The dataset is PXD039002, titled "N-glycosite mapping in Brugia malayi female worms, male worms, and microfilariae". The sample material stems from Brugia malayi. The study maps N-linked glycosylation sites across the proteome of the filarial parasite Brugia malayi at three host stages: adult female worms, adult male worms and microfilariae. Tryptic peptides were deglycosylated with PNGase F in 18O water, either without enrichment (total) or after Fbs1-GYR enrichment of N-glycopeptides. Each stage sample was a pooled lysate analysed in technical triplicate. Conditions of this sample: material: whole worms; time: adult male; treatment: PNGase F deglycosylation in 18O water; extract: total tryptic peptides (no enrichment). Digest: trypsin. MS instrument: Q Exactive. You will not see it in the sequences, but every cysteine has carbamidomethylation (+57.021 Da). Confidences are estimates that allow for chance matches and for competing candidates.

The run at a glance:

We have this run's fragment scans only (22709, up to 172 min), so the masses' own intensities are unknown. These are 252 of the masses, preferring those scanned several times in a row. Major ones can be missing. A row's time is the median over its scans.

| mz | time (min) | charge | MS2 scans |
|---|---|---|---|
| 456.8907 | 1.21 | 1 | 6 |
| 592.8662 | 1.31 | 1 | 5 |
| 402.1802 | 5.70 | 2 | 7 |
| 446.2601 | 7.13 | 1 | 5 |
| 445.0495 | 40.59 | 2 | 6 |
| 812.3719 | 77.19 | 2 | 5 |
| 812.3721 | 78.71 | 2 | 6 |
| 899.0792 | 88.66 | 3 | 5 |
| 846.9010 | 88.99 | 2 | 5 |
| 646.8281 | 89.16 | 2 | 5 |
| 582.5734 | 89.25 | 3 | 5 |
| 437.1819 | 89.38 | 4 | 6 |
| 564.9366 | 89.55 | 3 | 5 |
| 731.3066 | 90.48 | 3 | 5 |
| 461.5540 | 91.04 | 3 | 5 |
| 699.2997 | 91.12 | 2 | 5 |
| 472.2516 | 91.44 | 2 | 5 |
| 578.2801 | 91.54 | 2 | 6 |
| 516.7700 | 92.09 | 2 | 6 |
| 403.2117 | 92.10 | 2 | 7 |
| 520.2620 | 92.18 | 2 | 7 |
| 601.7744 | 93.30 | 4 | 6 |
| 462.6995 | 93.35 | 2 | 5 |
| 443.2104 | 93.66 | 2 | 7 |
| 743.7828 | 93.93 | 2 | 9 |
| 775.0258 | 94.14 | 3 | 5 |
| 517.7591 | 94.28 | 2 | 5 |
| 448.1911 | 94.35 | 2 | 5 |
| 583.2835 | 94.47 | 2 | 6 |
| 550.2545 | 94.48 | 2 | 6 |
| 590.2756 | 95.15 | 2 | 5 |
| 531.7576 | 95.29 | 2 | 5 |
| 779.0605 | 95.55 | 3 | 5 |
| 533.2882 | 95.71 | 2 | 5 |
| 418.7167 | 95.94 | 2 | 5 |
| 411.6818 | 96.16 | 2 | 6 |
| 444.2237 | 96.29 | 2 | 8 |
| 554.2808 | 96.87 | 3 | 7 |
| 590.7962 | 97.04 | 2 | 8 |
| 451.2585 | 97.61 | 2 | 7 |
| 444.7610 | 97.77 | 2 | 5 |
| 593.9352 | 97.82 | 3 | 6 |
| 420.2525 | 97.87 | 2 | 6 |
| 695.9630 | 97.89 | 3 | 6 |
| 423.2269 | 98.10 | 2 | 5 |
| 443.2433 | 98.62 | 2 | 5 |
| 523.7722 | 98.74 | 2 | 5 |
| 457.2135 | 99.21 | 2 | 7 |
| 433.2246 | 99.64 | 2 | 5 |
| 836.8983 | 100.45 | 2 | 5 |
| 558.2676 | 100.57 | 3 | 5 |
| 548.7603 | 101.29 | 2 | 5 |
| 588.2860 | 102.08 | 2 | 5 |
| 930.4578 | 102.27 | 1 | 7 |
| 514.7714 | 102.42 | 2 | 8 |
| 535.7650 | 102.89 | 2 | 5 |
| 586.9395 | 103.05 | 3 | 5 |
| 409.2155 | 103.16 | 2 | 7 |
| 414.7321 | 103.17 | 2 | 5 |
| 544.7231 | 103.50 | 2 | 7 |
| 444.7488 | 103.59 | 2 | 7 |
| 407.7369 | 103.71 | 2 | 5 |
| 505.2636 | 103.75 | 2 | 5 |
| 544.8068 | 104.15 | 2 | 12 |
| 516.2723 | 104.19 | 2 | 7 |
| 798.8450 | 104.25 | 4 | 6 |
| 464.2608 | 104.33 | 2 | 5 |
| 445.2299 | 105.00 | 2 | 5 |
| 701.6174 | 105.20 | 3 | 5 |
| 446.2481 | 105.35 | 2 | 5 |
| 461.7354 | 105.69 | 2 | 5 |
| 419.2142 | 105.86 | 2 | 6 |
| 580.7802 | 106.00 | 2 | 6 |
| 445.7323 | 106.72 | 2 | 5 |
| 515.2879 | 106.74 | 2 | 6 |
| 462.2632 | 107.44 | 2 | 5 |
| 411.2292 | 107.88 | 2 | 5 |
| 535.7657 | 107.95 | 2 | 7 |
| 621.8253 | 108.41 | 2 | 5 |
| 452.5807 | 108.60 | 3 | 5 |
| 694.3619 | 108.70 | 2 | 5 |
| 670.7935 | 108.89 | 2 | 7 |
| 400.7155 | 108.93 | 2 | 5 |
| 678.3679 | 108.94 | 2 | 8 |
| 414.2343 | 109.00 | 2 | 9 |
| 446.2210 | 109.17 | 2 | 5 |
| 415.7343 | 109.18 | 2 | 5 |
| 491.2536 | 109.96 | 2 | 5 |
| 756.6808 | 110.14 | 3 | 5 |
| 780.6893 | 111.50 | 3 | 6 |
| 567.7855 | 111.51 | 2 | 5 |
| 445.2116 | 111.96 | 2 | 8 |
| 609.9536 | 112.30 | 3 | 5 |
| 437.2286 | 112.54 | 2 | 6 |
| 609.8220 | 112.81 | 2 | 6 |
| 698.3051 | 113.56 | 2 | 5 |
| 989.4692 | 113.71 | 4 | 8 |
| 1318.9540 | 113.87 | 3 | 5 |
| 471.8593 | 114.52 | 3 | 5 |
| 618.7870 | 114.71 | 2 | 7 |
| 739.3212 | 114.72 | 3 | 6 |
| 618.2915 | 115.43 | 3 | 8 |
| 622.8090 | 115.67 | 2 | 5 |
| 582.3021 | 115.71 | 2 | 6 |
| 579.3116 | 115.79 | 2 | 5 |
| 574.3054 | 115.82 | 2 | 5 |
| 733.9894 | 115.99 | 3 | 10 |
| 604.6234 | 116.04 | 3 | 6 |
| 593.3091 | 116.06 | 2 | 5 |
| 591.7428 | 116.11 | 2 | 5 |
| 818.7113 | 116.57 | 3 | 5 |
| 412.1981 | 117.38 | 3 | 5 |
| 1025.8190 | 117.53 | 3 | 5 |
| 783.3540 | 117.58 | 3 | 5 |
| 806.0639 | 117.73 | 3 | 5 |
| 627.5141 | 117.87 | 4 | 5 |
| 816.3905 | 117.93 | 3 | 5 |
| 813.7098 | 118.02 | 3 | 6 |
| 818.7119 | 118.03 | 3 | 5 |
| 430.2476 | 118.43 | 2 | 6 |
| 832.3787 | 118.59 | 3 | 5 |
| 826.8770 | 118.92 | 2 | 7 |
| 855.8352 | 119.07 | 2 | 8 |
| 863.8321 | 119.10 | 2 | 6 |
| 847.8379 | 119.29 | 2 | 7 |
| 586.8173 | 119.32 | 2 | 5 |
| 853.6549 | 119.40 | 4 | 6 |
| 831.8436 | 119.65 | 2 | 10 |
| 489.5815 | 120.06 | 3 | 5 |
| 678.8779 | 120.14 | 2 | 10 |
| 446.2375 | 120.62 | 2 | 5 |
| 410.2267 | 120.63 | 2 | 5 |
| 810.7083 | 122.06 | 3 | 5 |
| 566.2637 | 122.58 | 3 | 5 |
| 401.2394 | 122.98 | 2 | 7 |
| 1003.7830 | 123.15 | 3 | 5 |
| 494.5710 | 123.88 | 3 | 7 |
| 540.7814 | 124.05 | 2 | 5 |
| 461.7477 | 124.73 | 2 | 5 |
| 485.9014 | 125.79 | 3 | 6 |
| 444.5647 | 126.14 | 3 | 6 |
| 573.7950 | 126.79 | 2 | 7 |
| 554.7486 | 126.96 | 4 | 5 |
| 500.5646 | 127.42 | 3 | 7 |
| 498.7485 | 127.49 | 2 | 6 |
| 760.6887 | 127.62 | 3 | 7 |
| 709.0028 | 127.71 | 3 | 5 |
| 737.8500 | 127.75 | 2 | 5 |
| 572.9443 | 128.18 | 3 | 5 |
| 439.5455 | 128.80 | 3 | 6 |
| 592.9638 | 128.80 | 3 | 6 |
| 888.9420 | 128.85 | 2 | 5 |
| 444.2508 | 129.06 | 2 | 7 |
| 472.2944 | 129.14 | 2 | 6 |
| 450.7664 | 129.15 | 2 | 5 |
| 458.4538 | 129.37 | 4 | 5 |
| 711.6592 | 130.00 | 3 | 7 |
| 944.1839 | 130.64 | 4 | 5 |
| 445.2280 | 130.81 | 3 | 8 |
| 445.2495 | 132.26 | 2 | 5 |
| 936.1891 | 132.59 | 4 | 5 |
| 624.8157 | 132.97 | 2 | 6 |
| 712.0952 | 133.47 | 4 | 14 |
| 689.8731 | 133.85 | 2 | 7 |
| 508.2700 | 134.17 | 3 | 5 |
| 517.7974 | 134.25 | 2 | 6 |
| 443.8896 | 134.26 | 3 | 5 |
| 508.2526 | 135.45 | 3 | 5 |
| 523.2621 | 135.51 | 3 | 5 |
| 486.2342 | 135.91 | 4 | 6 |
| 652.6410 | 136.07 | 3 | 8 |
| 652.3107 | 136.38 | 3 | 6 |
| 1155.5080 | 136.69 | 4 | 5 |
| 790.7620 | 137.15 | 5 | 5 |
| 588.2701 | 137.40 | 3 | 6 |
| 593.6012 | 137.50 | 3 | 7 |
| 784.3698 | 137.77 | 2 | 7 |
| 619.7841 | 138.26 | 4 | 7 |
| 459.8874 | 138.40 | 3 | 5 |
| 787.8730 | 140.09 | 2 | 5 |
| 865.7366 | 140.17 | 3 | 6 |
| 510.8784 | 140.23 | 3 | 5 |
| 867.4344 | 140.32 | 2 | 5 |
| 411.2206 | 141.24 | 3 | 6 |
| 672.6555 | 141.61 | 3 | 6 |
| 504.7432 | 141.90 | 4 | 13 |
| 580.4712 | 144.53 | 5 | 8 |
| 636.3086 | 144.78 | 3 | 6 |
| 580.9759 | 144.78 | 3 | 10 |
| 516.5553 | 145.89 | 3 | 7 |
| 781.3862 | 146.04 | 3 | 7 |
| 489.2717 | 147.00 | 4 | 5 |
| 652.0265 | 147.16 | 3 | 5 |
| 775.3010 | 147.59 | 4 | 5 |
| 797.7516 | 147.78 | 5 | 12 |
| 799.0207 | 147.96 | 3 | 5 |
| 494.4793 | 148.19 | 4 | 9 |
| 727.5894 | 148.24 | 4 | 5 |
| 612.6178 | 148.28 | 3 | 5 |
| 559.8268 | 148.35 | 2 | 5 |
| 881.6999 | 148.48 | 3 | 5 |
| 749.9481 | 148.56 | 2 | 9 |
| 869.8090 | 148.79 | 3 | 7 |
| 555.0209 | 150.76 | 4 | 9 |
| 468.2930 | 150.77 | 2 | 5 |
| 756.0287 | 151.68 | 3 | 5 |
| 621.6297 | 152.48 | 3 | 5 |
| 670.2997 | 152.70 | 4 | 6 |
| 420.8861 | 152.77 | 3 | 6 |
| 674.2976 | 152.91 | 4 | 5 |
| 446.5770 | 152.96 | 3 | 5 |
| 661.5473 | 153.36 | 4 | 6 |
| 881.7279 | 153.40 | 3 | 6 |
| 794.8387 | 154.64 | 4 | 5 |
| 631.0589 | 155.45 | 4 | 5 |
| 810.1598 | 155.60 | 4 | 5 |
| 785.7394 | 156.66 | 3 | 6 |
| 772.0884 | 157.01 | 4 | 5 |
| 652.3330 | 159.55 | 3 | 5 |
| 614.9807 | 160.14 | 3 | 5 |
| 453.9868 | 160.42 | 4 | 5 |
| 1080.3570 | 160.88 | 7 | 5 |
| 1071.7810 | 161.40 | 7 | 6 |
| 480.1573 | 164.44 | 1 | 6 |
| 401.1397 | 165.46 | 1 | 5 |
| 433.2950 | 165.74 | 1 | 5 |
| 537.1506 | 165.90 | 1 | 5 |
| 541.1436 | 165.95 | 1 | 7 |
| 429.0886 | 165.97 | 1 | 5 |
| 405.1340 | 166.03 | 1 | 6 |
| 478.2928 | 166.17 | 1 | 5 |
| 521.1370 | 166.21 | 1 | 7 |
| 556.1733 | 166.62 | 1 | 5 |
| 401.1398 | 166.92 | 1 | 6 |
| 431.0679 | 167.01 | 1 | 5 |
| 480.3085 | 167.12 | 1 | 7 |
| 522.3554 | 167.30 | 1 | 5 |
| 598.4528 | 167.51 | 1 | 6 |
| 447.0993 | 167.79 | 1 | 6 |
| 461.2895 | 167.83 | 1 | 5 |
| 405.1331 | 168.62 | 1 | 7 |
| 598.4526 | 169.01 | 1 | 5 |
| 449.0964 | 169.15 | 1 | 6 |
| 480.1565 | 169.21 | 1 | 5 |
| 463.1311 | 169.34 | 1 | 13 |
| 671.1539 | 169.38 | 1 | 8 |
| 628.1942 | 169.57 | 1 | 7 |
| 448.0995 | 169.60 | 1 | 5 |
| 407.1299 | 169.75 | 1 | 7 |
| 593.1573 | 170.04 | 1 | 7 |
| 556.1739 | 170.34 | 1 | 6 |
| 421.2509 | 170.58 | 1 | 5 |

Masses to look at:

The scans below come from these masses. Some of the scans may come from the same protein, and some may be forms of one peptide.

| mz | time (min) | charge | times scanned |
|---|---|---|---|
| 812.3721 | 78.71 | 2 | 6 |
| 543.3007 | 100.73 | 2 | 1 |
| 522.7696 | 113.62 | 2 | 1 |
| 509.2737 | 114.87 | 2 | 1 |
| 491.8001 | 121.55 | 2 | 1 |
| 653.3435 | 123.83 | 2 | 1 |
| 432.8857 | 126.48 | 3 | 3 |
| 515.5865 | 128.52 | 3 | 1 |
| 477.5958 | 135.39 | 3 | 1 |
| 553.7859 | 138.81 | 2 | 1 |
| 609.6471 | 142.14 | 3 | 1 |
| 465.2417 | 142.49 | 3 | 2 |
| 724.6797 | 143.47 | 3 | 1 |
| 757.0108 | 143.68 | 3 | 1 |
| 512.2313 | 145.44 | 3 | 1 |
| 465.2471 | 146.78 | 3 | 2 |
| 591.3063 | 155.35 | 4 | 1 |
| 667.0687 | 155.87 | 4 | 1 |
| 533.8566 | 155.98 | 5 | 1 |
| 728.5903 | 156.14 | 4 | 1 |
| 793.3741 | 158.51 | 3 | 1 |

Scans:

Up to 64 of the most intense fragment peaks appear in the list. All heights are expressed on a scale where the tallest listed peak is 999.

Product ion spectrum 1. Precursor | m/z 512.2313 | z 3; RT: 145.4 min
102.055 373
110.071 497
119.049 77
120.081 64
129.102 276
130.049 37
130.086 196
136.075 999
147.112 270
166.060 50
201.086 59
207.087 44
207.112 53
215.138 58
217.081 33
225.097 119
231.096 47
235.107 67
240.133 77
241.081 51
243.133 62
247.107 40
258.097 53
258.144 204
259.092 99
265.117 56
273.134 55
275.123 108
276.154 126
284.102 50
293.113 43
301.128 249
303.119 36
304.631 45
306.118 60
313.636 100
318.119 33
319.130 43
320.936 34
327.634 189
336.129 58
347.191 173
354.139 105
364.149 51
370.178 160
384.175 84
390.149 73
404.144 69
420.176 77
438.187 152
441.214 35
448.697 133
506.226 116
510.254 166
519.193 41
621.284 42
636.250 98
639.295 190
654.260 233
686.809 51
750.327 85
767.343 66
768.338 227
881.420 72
Rank 1: YHHSEIEEYAEK
Conf.: 99%
Explained peaks: 147.112 = y1, 276.154 = y2, 347.191 = y3, 510.254 = y4, 639.295 = y5, 768.338 = y6, 881.420 = y7, 441.214 = y7²⁺, 301.128 = b2, 438.187 = b3, 654.260 = b5, 327.634 = b5²⁺, 767.343 = b6, 384.175 = b6²⁺, 448.697 = b7²⁺, 129.102 = y1-H2O, 130.086 = y1-NH3, 258.144 = y2-H2O, 621.284 = y5-H2O, 750.327 = y6-H2O, 420.176 = b3-H2O, 636.250 = b5-H2O, 273.134 = a2, 506.226 = prec-H2O³⁺, 201.086 = AE internal, 207.087 = HS-H2O internal, 207.112 = YA-CO internal, 215.138 = EI-CO internal, 217.081 = SE internal, 225.097 = HS internal, 231.096 = EE-CO internal, 235.107 = YA internal, 241.081 = EE-H2O internal, 243.133 = EI internal, 259.092 = EE internal, 265.117 = EY-CO internal, 275.123 = HH internal, 293.113 = EY internal, 336.129 = HSE-H2O internal, 354.139 = HSE internal, 364.149 = EYA internal, 102.055 = Imm-E, 110.071 = Imm-H, 136.075 = Imm-Y

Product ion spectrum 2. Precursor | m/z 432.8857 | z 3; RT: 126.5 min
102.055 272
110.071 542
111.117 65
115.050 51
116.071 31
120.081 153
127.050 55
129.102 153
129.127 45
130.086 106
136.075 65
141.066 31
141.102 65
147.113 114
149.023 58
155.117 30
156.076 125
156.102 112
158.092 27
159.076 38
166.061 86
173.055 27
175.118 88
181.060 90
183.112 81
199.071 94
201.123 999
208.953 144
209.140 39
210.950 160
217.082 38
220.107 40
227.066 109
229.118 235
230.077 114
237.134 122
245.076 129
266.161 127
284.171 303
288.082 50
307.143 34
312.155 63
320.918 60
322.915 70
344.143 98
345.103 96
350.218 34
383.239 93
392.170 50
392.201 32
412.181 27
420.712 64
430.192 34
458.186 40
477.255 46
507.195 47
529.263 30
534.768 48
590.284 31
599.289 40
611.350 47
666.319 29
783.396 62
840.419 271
Rank 1: VEDIGGDDIVHK
Conf.: 99%
Explained peaks: 147.113 = y1, 284.171 = y2, 383.239 = y3, 611.350 = y5, 783.396 = y7, 392.201 = y7²⁺, 840.419 = y8, 420.712 = y8²⁺, 477.255 = y9²⁺, 534.768 = y10²⁺, 599.289 = y11²⁺, 229.118 = b2, 344.143 = b3, 129.102 = y1-H2O, 130.086 = y1-NH3, 266.161 = y2-H2O, 590.284 = y11-H2O²⁺, 201.123 = a2, 115.050 = GG internal, 173.055 = GD internal, 209.140 = VH-CO internal, 217.082 = ED-CO internal, 227.066 = ED-H2O internal, 230.077 = GGD internal, 237.134 = VH internal, 245.076 = ED internal, 288.082 = GDD internal, 345.103 = GGDD internal, 350.218 = IVH internal, 102.055 = Imm-E, 110.071 = Imm-H

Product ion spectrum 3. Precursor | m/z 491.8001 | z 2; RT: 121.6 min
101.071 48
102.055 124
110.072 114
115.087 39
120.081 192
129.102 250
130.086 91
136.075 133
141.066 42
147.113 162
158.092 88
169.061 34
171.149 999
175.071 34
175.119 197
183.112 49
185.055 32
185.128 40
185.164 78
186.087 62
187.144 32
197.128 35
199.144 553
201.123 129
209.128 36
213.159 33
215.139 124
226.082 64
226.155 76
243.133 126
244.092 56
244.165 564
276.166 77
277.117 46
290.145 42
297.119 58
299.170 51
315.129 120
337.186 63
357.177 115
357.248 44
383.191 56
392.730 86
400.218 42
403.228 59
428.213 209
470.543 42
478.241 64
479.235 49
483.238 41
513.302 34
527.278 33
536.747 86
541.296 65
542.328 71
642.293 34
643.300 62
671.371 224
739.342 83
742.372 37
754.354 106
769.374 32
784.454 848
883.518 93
Rank 1: VVIENALPK
Conf.: 99%
Explained peaks: 147.113 = y1, 244.165 = y2, 357.248 = y3, 542.328 = y5, 671.371 = y6, 784.454 = y7, 392.730 = y7²⁺, 883.518 = y8, 199.144 = b2, 129.102 = y1-H2O, 130.086 = y1-NH3, 226.155 = y2-H2O, 171.149 = a2, 158.092 = NA-CO internal, 185.128 = AL internal, 185.164 = VI-CO internal, 186.087 = NA internal, 213.159 = VI internal, 215.139 = IE-CO internal, 226.082 = EN-H2O internal, 243.133 = IE internal, 244.092 = EN internal, 297.119 = ENA-H2O internal, 299.170 = NAL internal, 315.129 = ENA internal, 357.177 = IEN internal, 428.213 = IENA internal, 102.055 = Imm-E

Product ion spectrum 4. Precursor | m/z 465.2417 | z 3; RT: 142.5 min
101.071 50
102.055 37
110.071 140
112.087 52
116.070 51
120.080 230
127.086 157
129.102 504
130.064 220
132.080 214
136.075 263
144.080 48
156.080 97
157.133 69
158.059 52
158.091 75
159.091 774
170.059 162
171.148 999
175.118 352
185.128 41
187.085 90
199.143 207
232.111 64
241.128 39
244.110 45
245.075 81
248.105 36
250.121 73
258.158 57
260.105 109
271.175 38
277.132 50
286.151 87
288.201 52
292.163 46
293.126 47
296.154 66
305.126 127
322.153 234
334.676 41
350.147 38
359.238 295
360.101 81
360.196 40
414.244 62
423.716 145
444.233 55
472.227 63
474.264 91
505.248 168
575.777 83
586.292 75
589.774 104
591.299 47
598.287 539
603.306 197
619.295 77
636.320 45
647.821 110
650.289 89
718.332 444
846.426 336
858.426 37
Rank 1: VVWYKDEDAIR
Conf.: 99%
Explained peaks: 175.118 = y1, 288.201 = y2, 359.238 = y3, 474.264 = y4, 603.306 = y5, 718.332 = y6, 846.426 = y7, 423.716 = y7²⁺, 505.248 = y8²⁺, 598.287 = y9²⁺, 647.821 = y10²⁺, 199.143 = b2, 158.091 = y1-NH3, 271.175 = y2-NH3, 589.774 = y9-NH3²⁺, 171.148 = a2, 157.133 = AI-CO internal, 185.128 = AI internal, 245.075 = DE internal, 258.158 = VW-CO internal, 286.151 = VW internal, 292.163 = YK internal, 322.153 = WY-CO internal, 350.147 = WY internal, 360.101 = DED internal, 102.055 = Imm-E, 112.087 = Imm-R-NH3, 136.075 = Imm-Y, 159.091 = Imm-W

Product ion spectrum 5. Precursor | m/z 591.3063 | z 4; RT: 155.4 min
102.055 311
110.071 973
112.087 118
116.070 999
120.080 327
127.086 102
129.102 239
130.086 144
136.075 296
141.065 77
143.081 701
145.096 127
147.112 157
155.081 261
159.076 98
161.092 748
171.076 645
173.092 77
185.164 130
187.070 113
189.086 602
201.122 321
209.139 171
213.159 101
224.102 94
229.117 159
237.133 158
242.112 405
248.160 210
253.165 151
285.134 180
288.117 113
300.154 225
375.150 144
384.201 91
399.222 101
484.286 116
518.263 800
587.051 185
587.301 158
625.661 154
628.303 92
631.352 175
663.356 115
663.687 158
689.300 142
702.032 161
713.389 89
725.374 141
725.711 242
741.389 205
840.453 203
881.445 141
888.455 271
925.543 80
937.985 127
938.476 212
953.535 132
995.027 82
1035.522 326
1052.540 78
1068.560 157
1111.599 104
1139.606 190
Rank 1: STADLVIRPTGSEPGSYFHVTK
Conf.: 99%
Explained peaks: 147.112 = y1, 248.160 = y2, 484.286 = y4, 631.352 = y5, 881.445 = y7, 938.476 = y8, 1035.522 = y9, 518.263 = y9²⁺, 888.455 = y16²⁺, 937.985 = y17²⁺, 625.661 = y17³⁺, 663.356 = y18³⁺, 725.374 = y20³⁺, 189.086 = b2, 375.150 = b4, 587.301 = b6, 953.535 = b9, 1111.599 = b11, 129.102 = y1-H2O, 130.086 = y1-NH3, 116.070 = y2-NH3²⁺, 171.076 = b2-H2O, 242.112 = b3-H2O, 161.092 = a2, 925.543 = a9, 587.051 = prec-NH3⁴⁺, 127.086 = PG-CO internal, 141.065 = TG-H2O internal, 145.096 = TA-CO internal, 155.081 = PG internal, 159.076 = TG internal, 173.092 = TA internal, 185.164 = LV-CO internal, 187.070 = AD internal, 201.122 = VT internal, 209.139 = HV-CO internal, 213.159 = LV internal, 229.117 = DL internal, 237.133 = HV internal, 285.134 = FH internal, 288.117 = TAD internal, 300.154 = ADL internal, 384.201 = FHV internal, 399.222 = ADLV internal, 689.300 = PGSYFH internal, 102.055 = Imm-E, 110.071 = Imm-H, 112.087 = Imm-R-NH3, 120.080 = Imm-F, 136.075 = Imm-Y, 663.687 = y18³⁺ isotope, 725.711 = y20³⁺ isotope

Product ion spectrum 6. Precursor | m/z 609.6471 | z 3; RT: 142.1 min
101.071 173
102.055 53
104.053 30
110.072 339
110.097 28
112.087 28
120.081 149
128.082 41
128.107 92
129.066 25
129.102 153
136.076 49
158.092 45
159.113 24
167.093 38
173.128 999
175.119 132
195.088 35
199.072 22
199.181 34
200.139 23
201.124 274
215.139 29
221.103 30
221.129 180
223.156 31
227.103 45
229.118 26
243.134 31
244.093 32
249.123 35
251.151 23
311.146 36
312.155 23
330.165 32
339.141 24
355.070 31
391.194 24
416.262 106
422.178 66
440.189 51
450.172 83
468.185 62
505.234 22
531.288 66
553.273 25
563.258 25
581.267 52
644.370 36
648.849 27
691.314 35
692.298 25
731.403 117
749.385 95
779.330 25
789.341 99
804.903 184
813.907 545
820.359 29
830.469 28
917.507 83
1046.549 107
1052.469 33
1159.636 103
Rank 1: TVEGSGHLESVSLDQLR
Conf.: 99%
Explained peaks: 175.119 = y1, 416.262 = y3, 531.288 = y4, 644.370 = y5, 731.403 = y6, 830.469 = y7, 917.507 = y8, 1046.549 = y9, 1159.636 = y10, 648.849 = y11²⁺, 749.385 = y14²⁺, 813.907 = y15²⁺, 201.124 = b2, 330.165 = b3, 391.194 = b8²⁺, 158.092 = y1-NH3, 804.903 = y15-H2O²⁺, 312.155 = b3-H2O, 173.128 = a2, 167.093 = GH-CO internal, 195.088 = GH internal, 215.139 = LE-CO internal, 223.156 = HL-CO internal, 229.118 = VE internal, 243.134 = LE internal, 244.093 = DQ internal, 251.151 = HL internal, 339.141 = GSGH internal, 101.071 = Imm-Q, 102.055 = Imm-E, 110.072 = Imm-H, 112.087 = Imm-R-NH3

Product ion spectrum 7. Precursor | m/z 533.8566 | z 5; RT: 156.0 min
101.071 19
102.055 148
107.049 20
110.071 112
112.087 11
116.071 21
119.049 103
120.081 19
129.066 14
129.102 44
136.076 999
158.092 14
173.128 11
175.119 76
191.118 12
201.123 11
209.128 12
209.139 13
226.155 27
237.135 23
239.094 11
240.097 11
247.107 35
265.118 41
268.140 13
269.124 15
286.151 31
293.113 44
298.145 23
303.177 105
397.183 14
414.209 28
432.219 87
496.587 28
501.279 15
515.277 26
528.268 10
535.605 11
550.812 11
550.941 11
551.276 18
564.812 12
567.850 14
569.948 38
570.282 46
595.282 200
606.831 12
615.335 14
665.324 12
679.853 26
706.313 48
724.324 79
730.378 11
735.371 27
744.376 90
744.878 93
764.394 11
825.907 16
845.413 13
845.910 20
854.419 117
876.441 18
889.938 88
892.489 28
Rank 1: KPTTVEHVHVTEEYGAYEYEQR
Conf.: 99%
Explained peaks: 175.119 = y1, 303.177 = y2, 432.219 = y3, 595.282 = y4, 298.145 = y4²⁺, 724.324 = y5, 226.155 = b2, 892.489 = b8, 515.277 = b9²⁺, 564.812 = b10²⁺, 615.335 = b11²⁺, 679.853 = b12²⁺, 744.376 = b13²⁺, 496.587 = b13³⁺, 825.907 = b14²⁺, 550.941 = b14³⁺, 854.419 = b15²⁺, 569.948 = b15³⁺, 889.938 = b16²⁺, 158.092 = y1-NH3, 286.151 = y2-NH3, 414.209 = y3-H2O, 706.313 = y5-H2O, 209.128 = b2-NH3, 735.371 = b13-H2O²⁺, 845.413 = b15-H2O²⁺, 845.910 = b15-NH3²⁺, 129.066 = GA internal, 173.128 = TV-CO internal, 201.123 = TV internal, 209.139 = HV-CO internal, 237.135 = HV internal, 265.118 = EY-CO internal, 293.113 = EY internal, 528.268 = PTTVE internal, 665.324 = PTTVEH internal, 101.071 = Imm-Q, 102.055 = Imm-E, 110.071 = Imm-H, 112.087 = Imm-R-NH3, 136.076 = Imm-Y, 551.276 = b14³⁺ isotope, 570.282 = b15³⁺ isotope, 744.878 = b13²⁺ isotope

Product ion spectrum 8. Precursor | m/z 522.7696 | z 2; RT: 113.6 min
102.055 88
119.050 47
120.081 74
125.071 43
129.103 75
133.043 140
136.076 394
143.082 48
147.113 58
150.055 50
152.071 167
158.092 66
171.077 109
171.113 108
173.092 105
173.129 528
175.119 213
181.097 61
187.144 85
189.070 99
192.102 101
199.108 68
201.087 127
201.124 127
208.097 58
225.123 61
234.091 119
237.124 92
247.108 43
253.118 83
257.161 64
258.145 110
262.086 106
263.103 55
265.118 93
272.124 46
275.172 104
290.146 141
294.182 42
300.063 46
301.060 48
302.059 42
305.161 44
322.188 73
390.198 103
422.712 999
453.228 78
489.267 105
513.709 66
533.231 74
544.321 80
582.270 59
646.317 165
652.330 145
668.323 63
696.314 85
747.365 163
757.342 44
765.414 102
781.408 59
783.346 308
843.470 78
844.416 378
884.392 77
Rank 1: SIPTLQDDR
Conf.: 99%
Explained peaks: 175.119 = y1, 290.146 = y2, 533.231 = y4, 646.317 = y5, 747.365 = y6, 844.416 = y7, 422.712 = y7²⁺, 201.124 = b2, 158.092 = y1-NH3, 173.129 = a2
Further peaks fit a co-eluting peptide: CTSNEMFR, 2+, precursor 522.72. Ions: 262.086 = b2, 322.188 = y2, 453.228 = y3, 582.270 = y4, 696.314 = y5, 783.346 = y6, 884.392 = y7

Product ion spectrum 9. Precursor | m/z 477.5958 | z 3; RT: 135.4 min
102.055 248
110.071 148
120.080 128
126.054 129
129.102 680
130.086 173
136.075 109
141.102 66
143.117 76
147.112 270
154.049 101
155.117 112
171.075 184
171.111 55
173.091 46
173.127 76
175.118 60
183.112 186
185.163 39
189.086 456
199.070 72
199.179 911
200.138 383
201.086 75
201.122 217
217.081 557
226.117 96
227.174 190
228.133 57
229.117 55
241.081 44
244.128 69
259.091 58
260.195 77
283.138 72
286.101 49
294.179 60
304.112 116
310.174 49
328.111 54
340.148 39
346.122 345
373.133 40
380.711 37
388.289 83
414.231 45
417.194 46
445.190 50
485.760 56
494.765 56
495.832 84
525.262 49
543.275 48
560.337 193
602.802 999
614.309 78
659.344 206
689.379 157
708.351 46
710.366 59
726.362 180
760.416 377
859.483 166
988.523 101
Rank 1: LISEEVAEGDKLK
Conf.: 99%
Explained peaks: 147.112 = y1, 260.195 = y2, 388.289 = y3, 560.337 = y5, 689.379 = y6, 760.416 = y7, 380.711 = y7²⁺, 859.483 = y8, 988.523 = y9, 494.765 = y9²⁺, 602.802 = y11²⁺, 659.344 = y12²⁺, 227.174 = b2, 129.102 = y1-H2O, 130.086 = y1-NH3, 485.760 = y9-H2O²⁺, 199.179 = a2, 328.111 = SEE-H2O internal, 346.122 = SEE internal, 373.133 = AEGD internal, 414.231 = GDKL internal, 445.190 = SEEV internal, 102.055 = Imm-E

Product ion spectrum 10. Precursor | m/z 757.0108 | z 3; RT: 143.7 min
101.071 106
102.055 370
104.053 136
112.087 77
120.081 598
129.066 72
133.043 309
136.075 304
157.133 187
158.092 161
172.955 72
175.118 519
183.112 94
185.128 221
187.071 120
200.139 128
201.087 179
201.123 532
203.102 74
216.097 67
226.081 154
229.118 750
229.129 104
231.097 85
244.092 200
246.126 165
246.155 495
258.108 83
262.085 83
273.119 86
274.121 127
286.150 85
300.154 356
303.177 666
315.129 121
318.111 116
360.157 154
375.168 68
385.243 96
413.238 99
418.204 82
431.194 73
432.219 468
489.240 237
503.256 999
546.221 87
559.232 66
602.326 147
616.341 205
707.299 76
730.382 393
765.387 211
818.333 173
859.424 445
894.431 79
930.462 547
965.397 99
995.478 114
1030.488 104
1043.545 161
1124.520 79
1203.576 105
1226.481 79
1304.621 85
Rank 1: VEMADSGQFTCLAENIAGEAR
Conf.: 99%
Explained peaks: 175.118 = y1, 246.155 = y2, 432.219 = y4, 503.256 = y5, 616.341 = y6, 730.382 = y7, 859.424 = y8, 930.462 = y9, 1043.545 = y10, 1203.576 = y11, 1304.621 = y12, 229.118 = b2, 360.157 = b3, 431.194 = b4, 546.221 = b5, 818.333 = b8, 965.397 = b9, 1226.481 = b11, 158.092 = y1-NH3, 229.129 = y2-NH3, 201.123 = a2, 129.066 = AG internal, 157.133 = LA-CO internal, 185.128 = LA internal, 187.071 = AD internal, 201.087 = AE internal, 216.097 = EN-CO internal, 226.081 = EN-H2O internal, 244.092 = EN internal, 246.126 = CL-CO internal, 258.108 = AGE internal, 262.085 = TC internal, 273.119 = SGQ internal, 274.121 = CL internal, 315.129 = AEN internal, 318.111 = MAD internal, 375.168 = TCL internal, 101.071 = Imm-Q, 102.055 = Imm-E, 104.053 = Imm-M, 112.087 = Imm-R-NH3, 120.081 = Imm-F, 133.043 = Imm-C(cam)

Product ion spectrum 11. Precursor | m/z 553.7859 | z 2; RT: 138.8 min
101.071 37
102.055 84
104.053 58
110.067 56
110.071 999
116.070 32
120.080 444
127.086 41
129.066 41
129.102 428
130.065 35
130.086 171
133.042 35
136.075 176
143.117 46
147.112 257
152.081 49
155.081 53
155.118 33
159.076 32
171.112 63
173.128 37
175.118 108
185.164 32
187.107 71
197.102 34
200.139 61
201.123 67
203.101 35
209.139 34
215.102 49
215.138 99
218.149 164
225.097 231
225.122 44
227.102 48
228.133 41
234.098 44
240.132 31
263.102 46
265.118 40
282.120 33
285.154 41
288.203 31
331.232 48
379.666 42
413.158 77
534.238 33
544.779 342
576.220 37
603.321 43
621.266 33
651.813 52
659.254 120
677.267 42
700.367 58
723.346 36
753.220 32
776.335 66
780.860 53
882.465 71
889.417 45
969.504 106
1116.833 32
Rank 1: HSGMYTVIAK
Conf.: 99%
Explained peaks: 147.112 = y1, 218.149 = y2, 331.232 = y3, 882.465 = y8, 969.504 = y9, 225.097 = b2, 282.120 = b3, 413.158 = b4, 576.220 = b5, 677.267 = b6, 776.335 = b7, 889.417 = b8, 129.102 = y1-H2O, 130.086 = y1-NH3, 200.139 = y2-H2O, 201.123 = y2-NH3, 659.254 = b6-H2O, 379.666 = b7-H2O²⁺, 197.102 = a2, 544.779 = prec-H2O²⁺, 265.118 = YT internal, 104.053 = Imm-M, 110.071 = Imm-H, 136.075 = Imm-Y

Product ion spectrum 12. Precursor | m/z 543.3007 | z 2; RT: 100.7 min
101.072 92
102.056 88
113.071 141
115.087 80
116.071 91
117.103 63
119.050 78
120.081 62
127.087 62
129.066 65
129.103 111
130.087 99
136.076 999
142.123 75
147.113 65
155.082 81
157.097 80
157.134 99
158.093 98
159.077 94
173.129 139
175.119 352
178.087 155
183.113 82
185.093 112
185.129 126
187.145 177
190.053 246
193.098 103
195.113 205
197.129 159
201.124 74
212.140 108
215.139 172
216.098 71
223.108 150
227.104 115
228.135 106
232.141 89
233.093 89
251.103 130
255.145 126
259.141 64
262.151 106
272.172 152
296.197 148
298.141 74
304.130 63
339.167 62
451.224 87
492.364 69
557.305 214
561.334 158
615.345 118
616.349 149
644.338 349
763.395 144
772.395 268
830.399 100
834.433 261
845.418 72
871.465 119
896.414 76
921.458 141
Rank 1: LTVQSPSTPR
Conf.: 99%
Explained peaks: 175.119 = y1, 272.172 = y2, 557.305 = y5, 644.338 = y6, 772.395 = y7, 871.465 = y8, 215.139 = b2, 158.093 = y1-NH3, 255.145 = y2-NH3, 197.129 = b2-H2O, 296.197 = b3-H2O, 187.145 = a2, 101.072 = Imm-Q

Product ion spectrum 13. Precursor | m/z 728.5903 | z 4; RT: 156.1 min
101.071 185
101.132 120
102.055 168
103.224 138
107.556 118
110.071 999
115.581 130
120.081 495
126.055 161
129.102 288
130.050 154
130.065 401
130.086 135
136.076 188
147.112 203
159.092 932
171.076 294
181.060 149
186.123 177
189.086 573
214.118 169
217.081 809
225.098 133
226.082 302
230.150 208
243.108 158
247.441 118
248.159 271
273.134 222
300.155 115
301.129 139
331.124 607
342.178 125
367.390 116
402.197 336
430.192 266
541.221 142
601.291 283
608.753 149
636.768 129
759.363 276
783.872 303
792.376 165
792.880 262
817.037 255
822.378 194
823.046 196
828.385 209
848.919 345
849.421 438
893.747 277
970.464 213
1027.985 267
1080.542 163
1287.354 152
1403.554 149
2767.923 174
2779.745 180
Rank 1: SENVQNWNNELQNNFAHLSAHSETK
Conf.: 90%
Explained peaks: 147.112 = y1, 248.159 = y2, 601.291 = y5, 759.363 = y7, 1080.542 = y10, 792.376 = y14²⁺, 848.919 = y15²⁺, 970.464 = y17²⁺, 217.081 = b2, 331.124 = b3, 430.192 = b4, 129.102 = y1-H2O, 130.086 = y1-NH3, 230.150 = y2-H2O, 115.581 = y2-H2O²⁺, 783.872 = y14-NH3²⁺, 541.221 = b5-NH3, 189.086 = a2, 402.197 = a4, 186.123 = NV-CO internal, 214.118 = NV internal, 225.098 = HS internal, 243.108 = QN internal, 273.134 = NW-CO internal, 301.129 = NW internal, 342.178 = NVQ internal, 101.071 = Imm-Q, 102.055 = Imm-E, 110.071 = Imm-H, 120.081 = Imm-F, 159.092 = Imm-W, 792.880 = y14²⁺ isotope, 849.421 = y15²⁺ isotope

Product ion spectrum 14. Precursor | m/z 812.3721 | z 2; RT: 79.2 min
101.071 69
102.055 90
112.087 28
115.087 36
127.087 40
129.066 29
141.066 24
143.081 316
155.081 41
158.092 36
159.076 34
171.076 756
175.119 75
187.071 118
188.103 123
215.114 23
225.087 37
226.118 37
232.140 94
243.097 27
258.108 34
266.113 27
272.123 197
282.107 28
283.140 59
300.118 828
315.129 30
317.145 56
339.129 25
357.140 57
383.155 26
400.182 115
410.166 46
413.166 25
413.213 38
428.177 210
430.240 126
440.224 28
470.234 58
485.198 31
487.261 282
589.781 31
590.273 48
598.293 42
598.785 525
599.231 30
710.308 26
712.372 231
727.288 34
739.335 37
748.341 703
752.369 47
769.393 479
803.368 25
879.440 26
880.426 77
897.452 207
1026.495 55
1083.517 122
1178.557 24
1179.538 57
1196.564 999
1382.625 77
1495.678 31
Rank 1: unknown

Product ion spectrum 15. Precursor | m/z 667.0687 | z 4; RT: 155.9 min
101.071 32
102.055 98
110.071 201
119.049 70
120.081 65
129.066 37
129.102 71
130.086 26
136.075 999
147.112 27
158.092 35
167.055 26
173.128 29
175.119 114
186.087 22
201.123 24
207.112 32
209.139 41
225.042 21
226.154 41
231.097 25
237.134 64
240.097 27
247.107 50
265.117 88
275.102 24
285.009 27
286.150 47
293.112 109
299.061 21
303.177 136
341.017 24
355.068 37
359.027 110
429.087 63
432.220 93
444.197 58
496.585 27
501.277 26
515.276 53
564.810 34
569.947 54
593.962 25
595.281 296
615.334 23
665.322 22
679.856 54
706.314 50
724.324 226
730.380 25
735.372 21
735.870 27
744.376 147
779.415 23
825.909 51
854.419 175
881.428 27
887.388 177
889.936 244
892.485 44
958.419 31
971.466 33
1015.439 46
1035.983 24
The same neutral mass as scan 7, in a different charge state and at about the same time. The peaks in common include that scan's b15²⁺, b15³⁺, b16²⁺, y1, y2, y3, y4 and y5.
Rank 1: KPTTVEHVHVTEEYGAYEYEQR
Conf.: 99%
Explained peaks: 175.119 = y1, 303.177 = y2, 432.220 = y3, 595.281 = y4, 724.324 = y5, 887.388 = y6, 444.197 = y6²⁺, 958.419 = y7, 1015.439 = y8, 226.154 = b2, 892.485 = b8, 515.276 = b9²⁺, 564.810 = b10²⁺, 615.334 = b11²⁺, 679.856 = b12²⁺, 744.376 = b13²⁺, 496.585 = b13³⁺, 825.909 = b14²⁺, 854.419 = b15²⁺, 569.947 = b15³⁺, 889.936 = b16²⁺, 971.466 = b17²⁺, 1035.983 = b18²⁺, 158.092 = y1-NH3, 286.150 = y2-NH3, 706.314 = y5-H2O, 735.372 = b13-H2O²⁺, 735.870 = b13-NH3²⁺, 881.428 = b16-NH3²⁺, 129.066 = GA internal, 173.128 = TV-CO internal, 201.123 = TV internal, 209.139 = HV-CO internal, 231.097 = TE internal, 237.134 = HV internal, 265.117 = EY-CO internal, 275.102 = EY-H2O internal, 293.112 = EY internal, 665.322 = PTTVEH internal, 101.071 = Imm-Q, 102.055 = Imm-E, 110.071 = Imm-H, 136.075 = Imm-Y

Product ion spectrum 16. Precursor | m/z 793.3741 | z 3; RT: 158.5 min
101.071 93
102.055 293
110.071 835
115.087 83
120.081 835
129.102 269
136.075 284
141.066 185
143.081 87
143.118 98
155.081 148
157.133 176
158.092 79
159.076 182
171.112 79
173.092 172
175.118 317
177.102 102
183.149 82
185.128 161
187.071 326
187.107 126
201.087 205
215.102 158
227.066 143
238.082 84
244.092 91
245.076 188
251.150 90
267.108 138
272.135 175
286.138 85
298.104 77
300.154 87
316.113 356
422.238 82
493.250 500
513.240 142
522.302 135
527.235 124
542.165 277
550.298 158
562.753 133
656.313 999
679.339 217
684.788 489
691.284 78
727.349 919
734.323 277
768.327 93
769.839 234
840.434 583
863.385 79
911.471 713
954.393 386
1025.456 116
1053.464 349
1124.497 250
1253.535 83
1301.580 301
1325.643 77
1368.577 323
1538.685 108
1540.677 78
Rank 1: ADILHECDVAEDVAIAYGFNR
Conf.: 99%
Explained peaks: 175.118 = y1, 493.250 = y4, 656.313 = y5, 727.349 = y6, 840.434 = y7, 911.471 = y8, 1325.643 = y12, 187.071 = b2, 300.154 = b3, 550.298 = b5, 679.339 = b6, 954.393 = b8, 1053.464 = b9, 527.235 = b9²⁺, 1124.497 = b10, 562.753 = b10²⁺, 1253.535 = b11, 1368.577 = b12, 684.788 = b12²⁺, 734.323 = b13²⁺, 1538.685 = b14, 769.839 = b14²⁺, 158.092 = y1-NH3, 272.135 = y2-NH3, 159.076 = a2, 522.302 = a5, 143.118 = VA-CO internal, 157.133 = AI-CO internal, 171.112 = VA internal, 173.092 = AE-CO internal, 185.128 = AI internal, 187.107 = DV-CO internal, 201.087 = AE internal, 215.102 = DV internal, 227.066 = ED-H2O internal, 245.076 = ED internal, 251.150 = LH internal, 267.108 = HE internal, 286.138 = DVA internal, 298.104 = AED-H2O internal, 316.113 = AED internal, 542.165 = HECD internal, 102.055 = Imm-E, 110.071 = Imm-H, 120.081 = Imm-F, 136.075 = Imm-Y

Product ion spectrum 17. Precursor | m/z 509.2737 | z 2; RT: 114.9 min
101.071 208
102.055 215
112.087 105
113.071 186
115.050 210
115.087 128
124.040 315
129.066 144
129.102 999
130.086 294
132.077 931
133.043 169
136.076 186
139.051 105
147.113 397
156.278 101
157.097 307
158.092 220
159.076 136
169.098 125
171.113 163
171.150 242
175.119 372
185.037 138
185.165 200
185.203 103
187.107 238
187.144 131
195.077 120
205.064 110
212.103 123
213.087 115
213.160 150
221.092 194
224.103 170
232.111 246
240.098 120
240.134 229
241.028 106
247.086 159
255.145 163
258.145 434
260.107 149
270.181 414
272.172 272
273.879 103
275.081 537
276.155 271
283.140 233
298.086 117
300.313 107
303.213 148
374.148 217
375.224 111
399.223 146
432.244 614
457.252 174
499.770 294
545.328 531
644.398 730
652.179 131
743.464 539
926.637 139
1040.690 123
Rank 1: NCVVIGVEK
Conf.: 99%
Explained peaks: 147.113 = y1, 276.155 = y2, 375.224 = y3, 432.244 = y4, 545.328 = y5, 644.398 = y6, 743.464 = y7, 275.081 = b2, 374.148 = b3, 129.102 = y1-H2O, 130.086 = y1-NH3, 258.145 = y2-H2O, 247.086 = a2, 270.181 = VIG internal, 399.223 = IGVE internal, 102.055 = Imm-E, 133.043 = Imm-C(cam)

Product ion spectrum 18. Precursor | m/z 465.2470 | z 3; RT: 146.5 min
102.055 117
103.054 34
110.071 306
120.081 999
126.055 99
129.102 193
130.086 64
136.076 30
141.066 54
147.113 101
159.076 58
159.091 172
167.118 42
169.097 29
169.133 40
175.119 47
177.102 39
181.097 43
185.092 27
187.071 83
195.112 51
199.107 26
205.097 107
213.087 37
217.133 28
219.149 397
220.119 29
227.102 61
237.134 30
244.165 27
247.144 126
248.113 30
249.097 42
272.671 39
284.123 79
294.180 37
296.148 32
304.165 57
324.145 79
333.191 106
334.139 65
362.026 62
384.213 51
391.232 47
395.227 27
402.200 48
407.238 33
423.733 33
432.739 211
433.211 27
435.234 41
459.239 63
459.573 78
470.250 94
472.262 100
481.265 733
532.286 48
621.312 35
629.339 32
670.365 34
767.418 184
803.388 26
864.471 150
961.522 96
Rank 1: VFGEPPPTVHWK
Conf.: 99%
Explained peaks: 147.113 = y1, 333.191 = y2, 470.250 = y3, 670.365 = y5, 767.418 = y6, 384.213 = y6²⁺, 864.471 = y7, 432.739 = y7²⁺, 961.522 = y8, 481.265 = y8²⁺, 247.144 = b2, 304.165 = b3, 433.211 = b4, 129.102 = y1-H2O, 130.086 = y1-NH3, 423.733 = y7-H2O²⁺, 472.262 = y8-H2O²⁺, 219.149 = a2, 459.239 = prec-H2O³⁺, 459.573 = prec-NH3³⁺, 159.076 = GE-CO internal, 167.118 = PP-CO internal, 177.102 = FG-CO internal, 181.097 = PT-H2O internal, 187.071 = GE internal, 195.112 = PP internal, 199.107 = PT internal, 205.097 = FG internal, 227.102 = EP internal, 237.134 = VH internal, 284.123 = GEP internal, 296.148 = HW-CO internal, 324.145 = HW internal, 334.139 = FGE internal, 395.227 = PPTV internal, 435.234 = PTVH internal, 532.286 = PPTVH internal, 621.312 = PTVHW internal, 629.339 = PPPTVH internal, 102.055 = Imm-E, 110.071 = Imm-H, 120.081 = Imm-F, 159.091 = Imm-W

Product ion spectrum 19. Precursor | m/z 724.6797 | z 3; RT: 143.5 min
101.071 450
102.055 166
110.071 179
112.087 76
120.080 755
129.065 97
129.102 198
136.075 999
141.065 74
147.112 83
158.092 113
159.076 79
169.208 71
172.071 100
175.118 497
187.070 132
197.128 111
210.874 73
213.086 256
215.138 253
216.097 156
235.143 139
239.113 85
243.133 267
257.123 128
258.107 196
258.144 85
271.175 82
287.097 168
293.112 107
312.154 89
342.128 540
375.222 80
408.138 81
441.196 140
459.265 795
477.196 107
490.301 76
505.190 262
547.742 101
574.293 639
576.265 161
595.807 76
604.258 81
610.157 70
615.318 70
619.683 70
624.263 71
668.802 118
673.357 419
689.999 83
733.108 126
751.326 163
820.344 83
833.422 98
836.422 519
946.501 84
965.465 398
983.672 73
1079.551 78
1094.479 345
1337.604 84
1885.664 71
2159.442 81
Rank 1: VPDEYFSQQLEYVN[+0.9840]GNLR
Conf.: 99%
Explained peaks: 175.118 = y1, 459.265 = y4, 574.293 = y5, 673.357 = y6, 836.422 = y7, 965.465 = y8, 197.128 = b2, 312.154 = b3, 441.196 = b4, 604.258 = b5, 751.326 = b6, 1094.479 = b9, 158.092 = y1-NH3, 271.175 = y2-NH3, 820.344 = b7-H2O, 576.265 = a5, 172.071 = GN internal, 213.086 = PD internal, 215.138 = LE-CO internal, 216.097 = SQ internal, 243.133 = LE internal, 257.123 = QQ internal, 287.097 = N[+0.9840]GN internal, 293.112 = EY internal, 342.128 = PDE internal, 408.138 = DEY internal, 505.190 = PDEY internal, 101.071 = Imm-Q, 102.055 = Imm-E, 112.087 = Imm-R-NH3, 120.080 = Imm-F, 136.075 = Imm-Y

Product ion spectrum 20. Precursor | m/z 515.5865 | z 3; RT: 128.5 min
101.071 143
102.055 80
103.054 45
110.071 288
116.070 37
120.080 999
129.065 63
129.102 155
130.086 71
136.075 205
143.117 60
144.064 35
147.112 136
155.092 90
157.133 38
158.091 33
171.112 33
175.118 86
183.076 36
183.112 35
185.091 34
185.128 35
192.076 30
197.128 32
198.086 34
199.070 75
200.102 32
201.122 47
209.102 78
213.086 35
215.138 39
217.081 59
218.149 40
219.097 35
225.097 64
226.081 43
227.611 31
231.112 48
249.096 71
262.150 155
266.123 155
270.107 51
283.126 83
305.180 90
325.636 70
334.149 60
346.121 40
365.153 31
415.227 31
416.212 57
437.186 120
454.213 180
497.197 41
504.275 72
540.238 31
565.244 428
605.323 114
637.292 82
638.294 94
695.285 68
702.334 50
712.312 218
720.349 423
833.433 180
Rank 1: HQGNQFIDTAQSAK
Conf.: 99%
Explained peaks: 147.112 = y1, 218.149 = y2, 305.180 = y3, 504.275 = y5, 605.323 = y6, 720.349 = y7, 833.433 = y8, 266.123 = b2, 437.186 = b4, 219.097 = b4²⁺, 565.244 = b5, 283.126 = b5²⁺, 712.312 = b6, 129.102 = y1-H2O, 130.086 = y1-NH3, 201.122 = y2-NH3, 415.227 = y4-H2O, 416.212 = y4-NH3, 702.334 = y7-H2O, 249.096 = b2-NH3, 695.285 = b6-NH3, 199.070 = DT-H2O internal, 200.102 = AQ internal, 217.081 = DT internal, 101.071 = Imm-Q, 110.071 = Imm-H, 120.080 = Imm-F

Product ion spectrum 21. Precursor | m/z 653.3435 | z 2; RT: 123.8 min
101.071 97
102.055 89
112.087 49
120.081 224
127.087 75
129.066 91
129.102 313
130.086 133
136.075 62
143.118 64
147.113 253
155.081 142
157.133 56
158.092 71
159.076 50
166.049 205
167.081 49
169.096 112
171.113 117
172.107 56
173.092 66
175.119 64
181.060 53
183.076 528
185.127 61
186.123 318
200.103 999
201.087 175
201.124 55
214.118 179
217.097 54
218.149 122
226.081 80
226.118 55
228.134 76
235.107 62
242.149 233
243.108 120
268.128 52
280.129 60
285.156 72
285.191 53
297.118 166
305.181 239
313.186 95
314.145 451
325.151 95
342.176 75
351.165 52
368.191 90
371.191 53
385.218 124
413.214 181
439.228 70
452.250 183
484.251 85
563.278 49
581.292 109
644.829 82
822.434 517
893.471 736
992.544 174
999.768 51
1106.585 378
Rank 1: AQNVAGLAEFSAK
Conf.: 99%
Explained peaks: 147.113 = y1, 218.149 = y2, 305.181 = y3, 452.250 = y4, 581.292 = y5, 822.434 = y8, 893.471 = y9, 992.544 = y10, 1106.585 = y11, 200.103 = b2, 314.145 = b3, 413.214 = b4, 484.251 = b5, 129.102 = y1-H2O, 130.086 = y1-NH3, 201.124 = y2-NH3, 563.278 = y5-H2O, 183.076 = b2-NH3, 297.118 = b3-NH3, 172.107 = a2, 385.218 = a4, 644.829 = prec-NH3²⁺, 129.066 = AG internal, 143.118 = VA-CO internal, 157.133 = LA-CO internal, 159.076 = SA internal, 171.113 = VA internal, 173.092 = AE-CO internal, 185.127 = LA internal, 186.123 = NV-CO internal, 201.087 = AE internal, 214.118 = NV internal, 217.097 = FS-H2O internal, 228.134 = VAG internal, 235.107 = FS internal, 242.149 = AGL internal, 243.108 = QN internal, 285.156 = NVA internal, 313.186 = AGLA internal, 342.176 = QNV internal, 371.191 = GLAE internal, 101.071 = Imm-Q, 102.055 = Imm-E, 120.081 = Imm-F

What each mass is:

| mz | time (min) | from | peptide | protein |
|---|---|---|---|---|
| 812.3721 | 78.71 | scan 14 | unknown | - |
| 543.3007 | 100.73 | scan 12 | LTVQSPSTPR | Bm3485 (A0A0H5SAF4) |
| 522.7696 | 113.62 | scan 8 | SIPTLQDDR | bma-pas-4 |
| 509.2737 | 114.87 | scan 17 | NCVVIGVEK | bma-pas-4 |
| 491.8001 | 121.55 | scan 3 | VVIENALPK | Bm3485 (A0A0H5SAF4) |
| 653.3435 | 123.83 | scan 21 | AQNVAGLAEFSAK | Bm3485 (A0A0H5SAF4) |
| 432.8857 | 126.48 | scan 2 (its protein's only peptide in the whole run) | VEDIGGDDIVHK | Bm2551 (A0A8L7SZK8) (rests on one peptide) |
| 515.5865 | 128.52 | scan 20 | HQGNQFIDTAQSAK | Bm3485 (A0A0H5SAF4) |
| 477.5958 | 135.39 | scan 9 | LISEEVAEGDKLK | Bm3485 (A0A0H5SAF4) |
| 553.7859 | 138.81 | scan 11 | HSGMYTVIAK | Bm3485 (A0A0H5SAF4) |
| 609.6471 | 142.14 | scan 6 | TVEGSGHLESVSLDQLR | Bm500 |
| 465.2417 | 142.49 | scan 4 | VVWYKDEDAIR | Bm3485 (A0A0H5SAF4) |
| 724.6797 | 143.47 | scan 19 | VPDEYFSQQLEYVN[+0.9840]GNLR | Bm3485 (A0A0H5SAF4) |
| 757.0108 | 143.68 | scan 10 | VEMADSGQFTCLAENIAGEAR | Bm3485 (A0A0H5SAF4) |
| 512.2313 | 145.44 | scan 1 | YHHSEIEEYAEK | Bm3485 (A0A0H5SAF4) |
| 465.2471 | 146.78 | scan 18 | VFGEPPPTVHWK | Bm3485 (A0A0H5SAF4) |
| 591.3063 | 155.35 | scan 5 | STADLVIRPTGSEPGSYFHVTK | Bm3485 (A0A0H5SAF4) |
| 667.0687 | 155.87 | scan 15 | KPTTVEHVHVTEEYGAYEYEQR | Bm3485 (A0A0H5SAF4) |
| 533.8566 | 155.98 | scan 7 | KPTTVEHVHVTEEYGAYEYEQR | Bm3485 (A0A0H5SAF4) |
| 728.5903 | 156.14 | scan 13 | SENVQNWNNELQNNFAHLSAHSETK | Bm500 |
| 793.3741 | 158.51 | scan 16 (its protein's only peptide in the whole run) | ADILHECDVAEDVAIAYGFNR | bma-fars-3 (rests on one peptide) |

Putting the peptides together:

- Scans 1, 3, 4, 5, 7, 9, 10, 11, 12, 15, 18, 19, 20 and 21: 13 peptides of Bm3485 (Bm3485, A0A0H5SAF4). These scans cover residues 572-585, 817-829, 879-889, 935-944, 986-997, 1020-1038, 1094-1105, 1216-1255, 1414-1426 and 1471-1513 of its 1541 residues.
- Scans 6 and 13: 2 peptides of Bm500 (Bm500, A0A0I9N5C0). These scans cover residues 86-102 and 558-582 of its 712 residues.
- Scans 8 and 17: 2 peptides of Proteasome subunit alpha type (bma-pas-4, A0A0I9NAI0). These scans cover residues 40-48 and 50-58 of its 258 residues.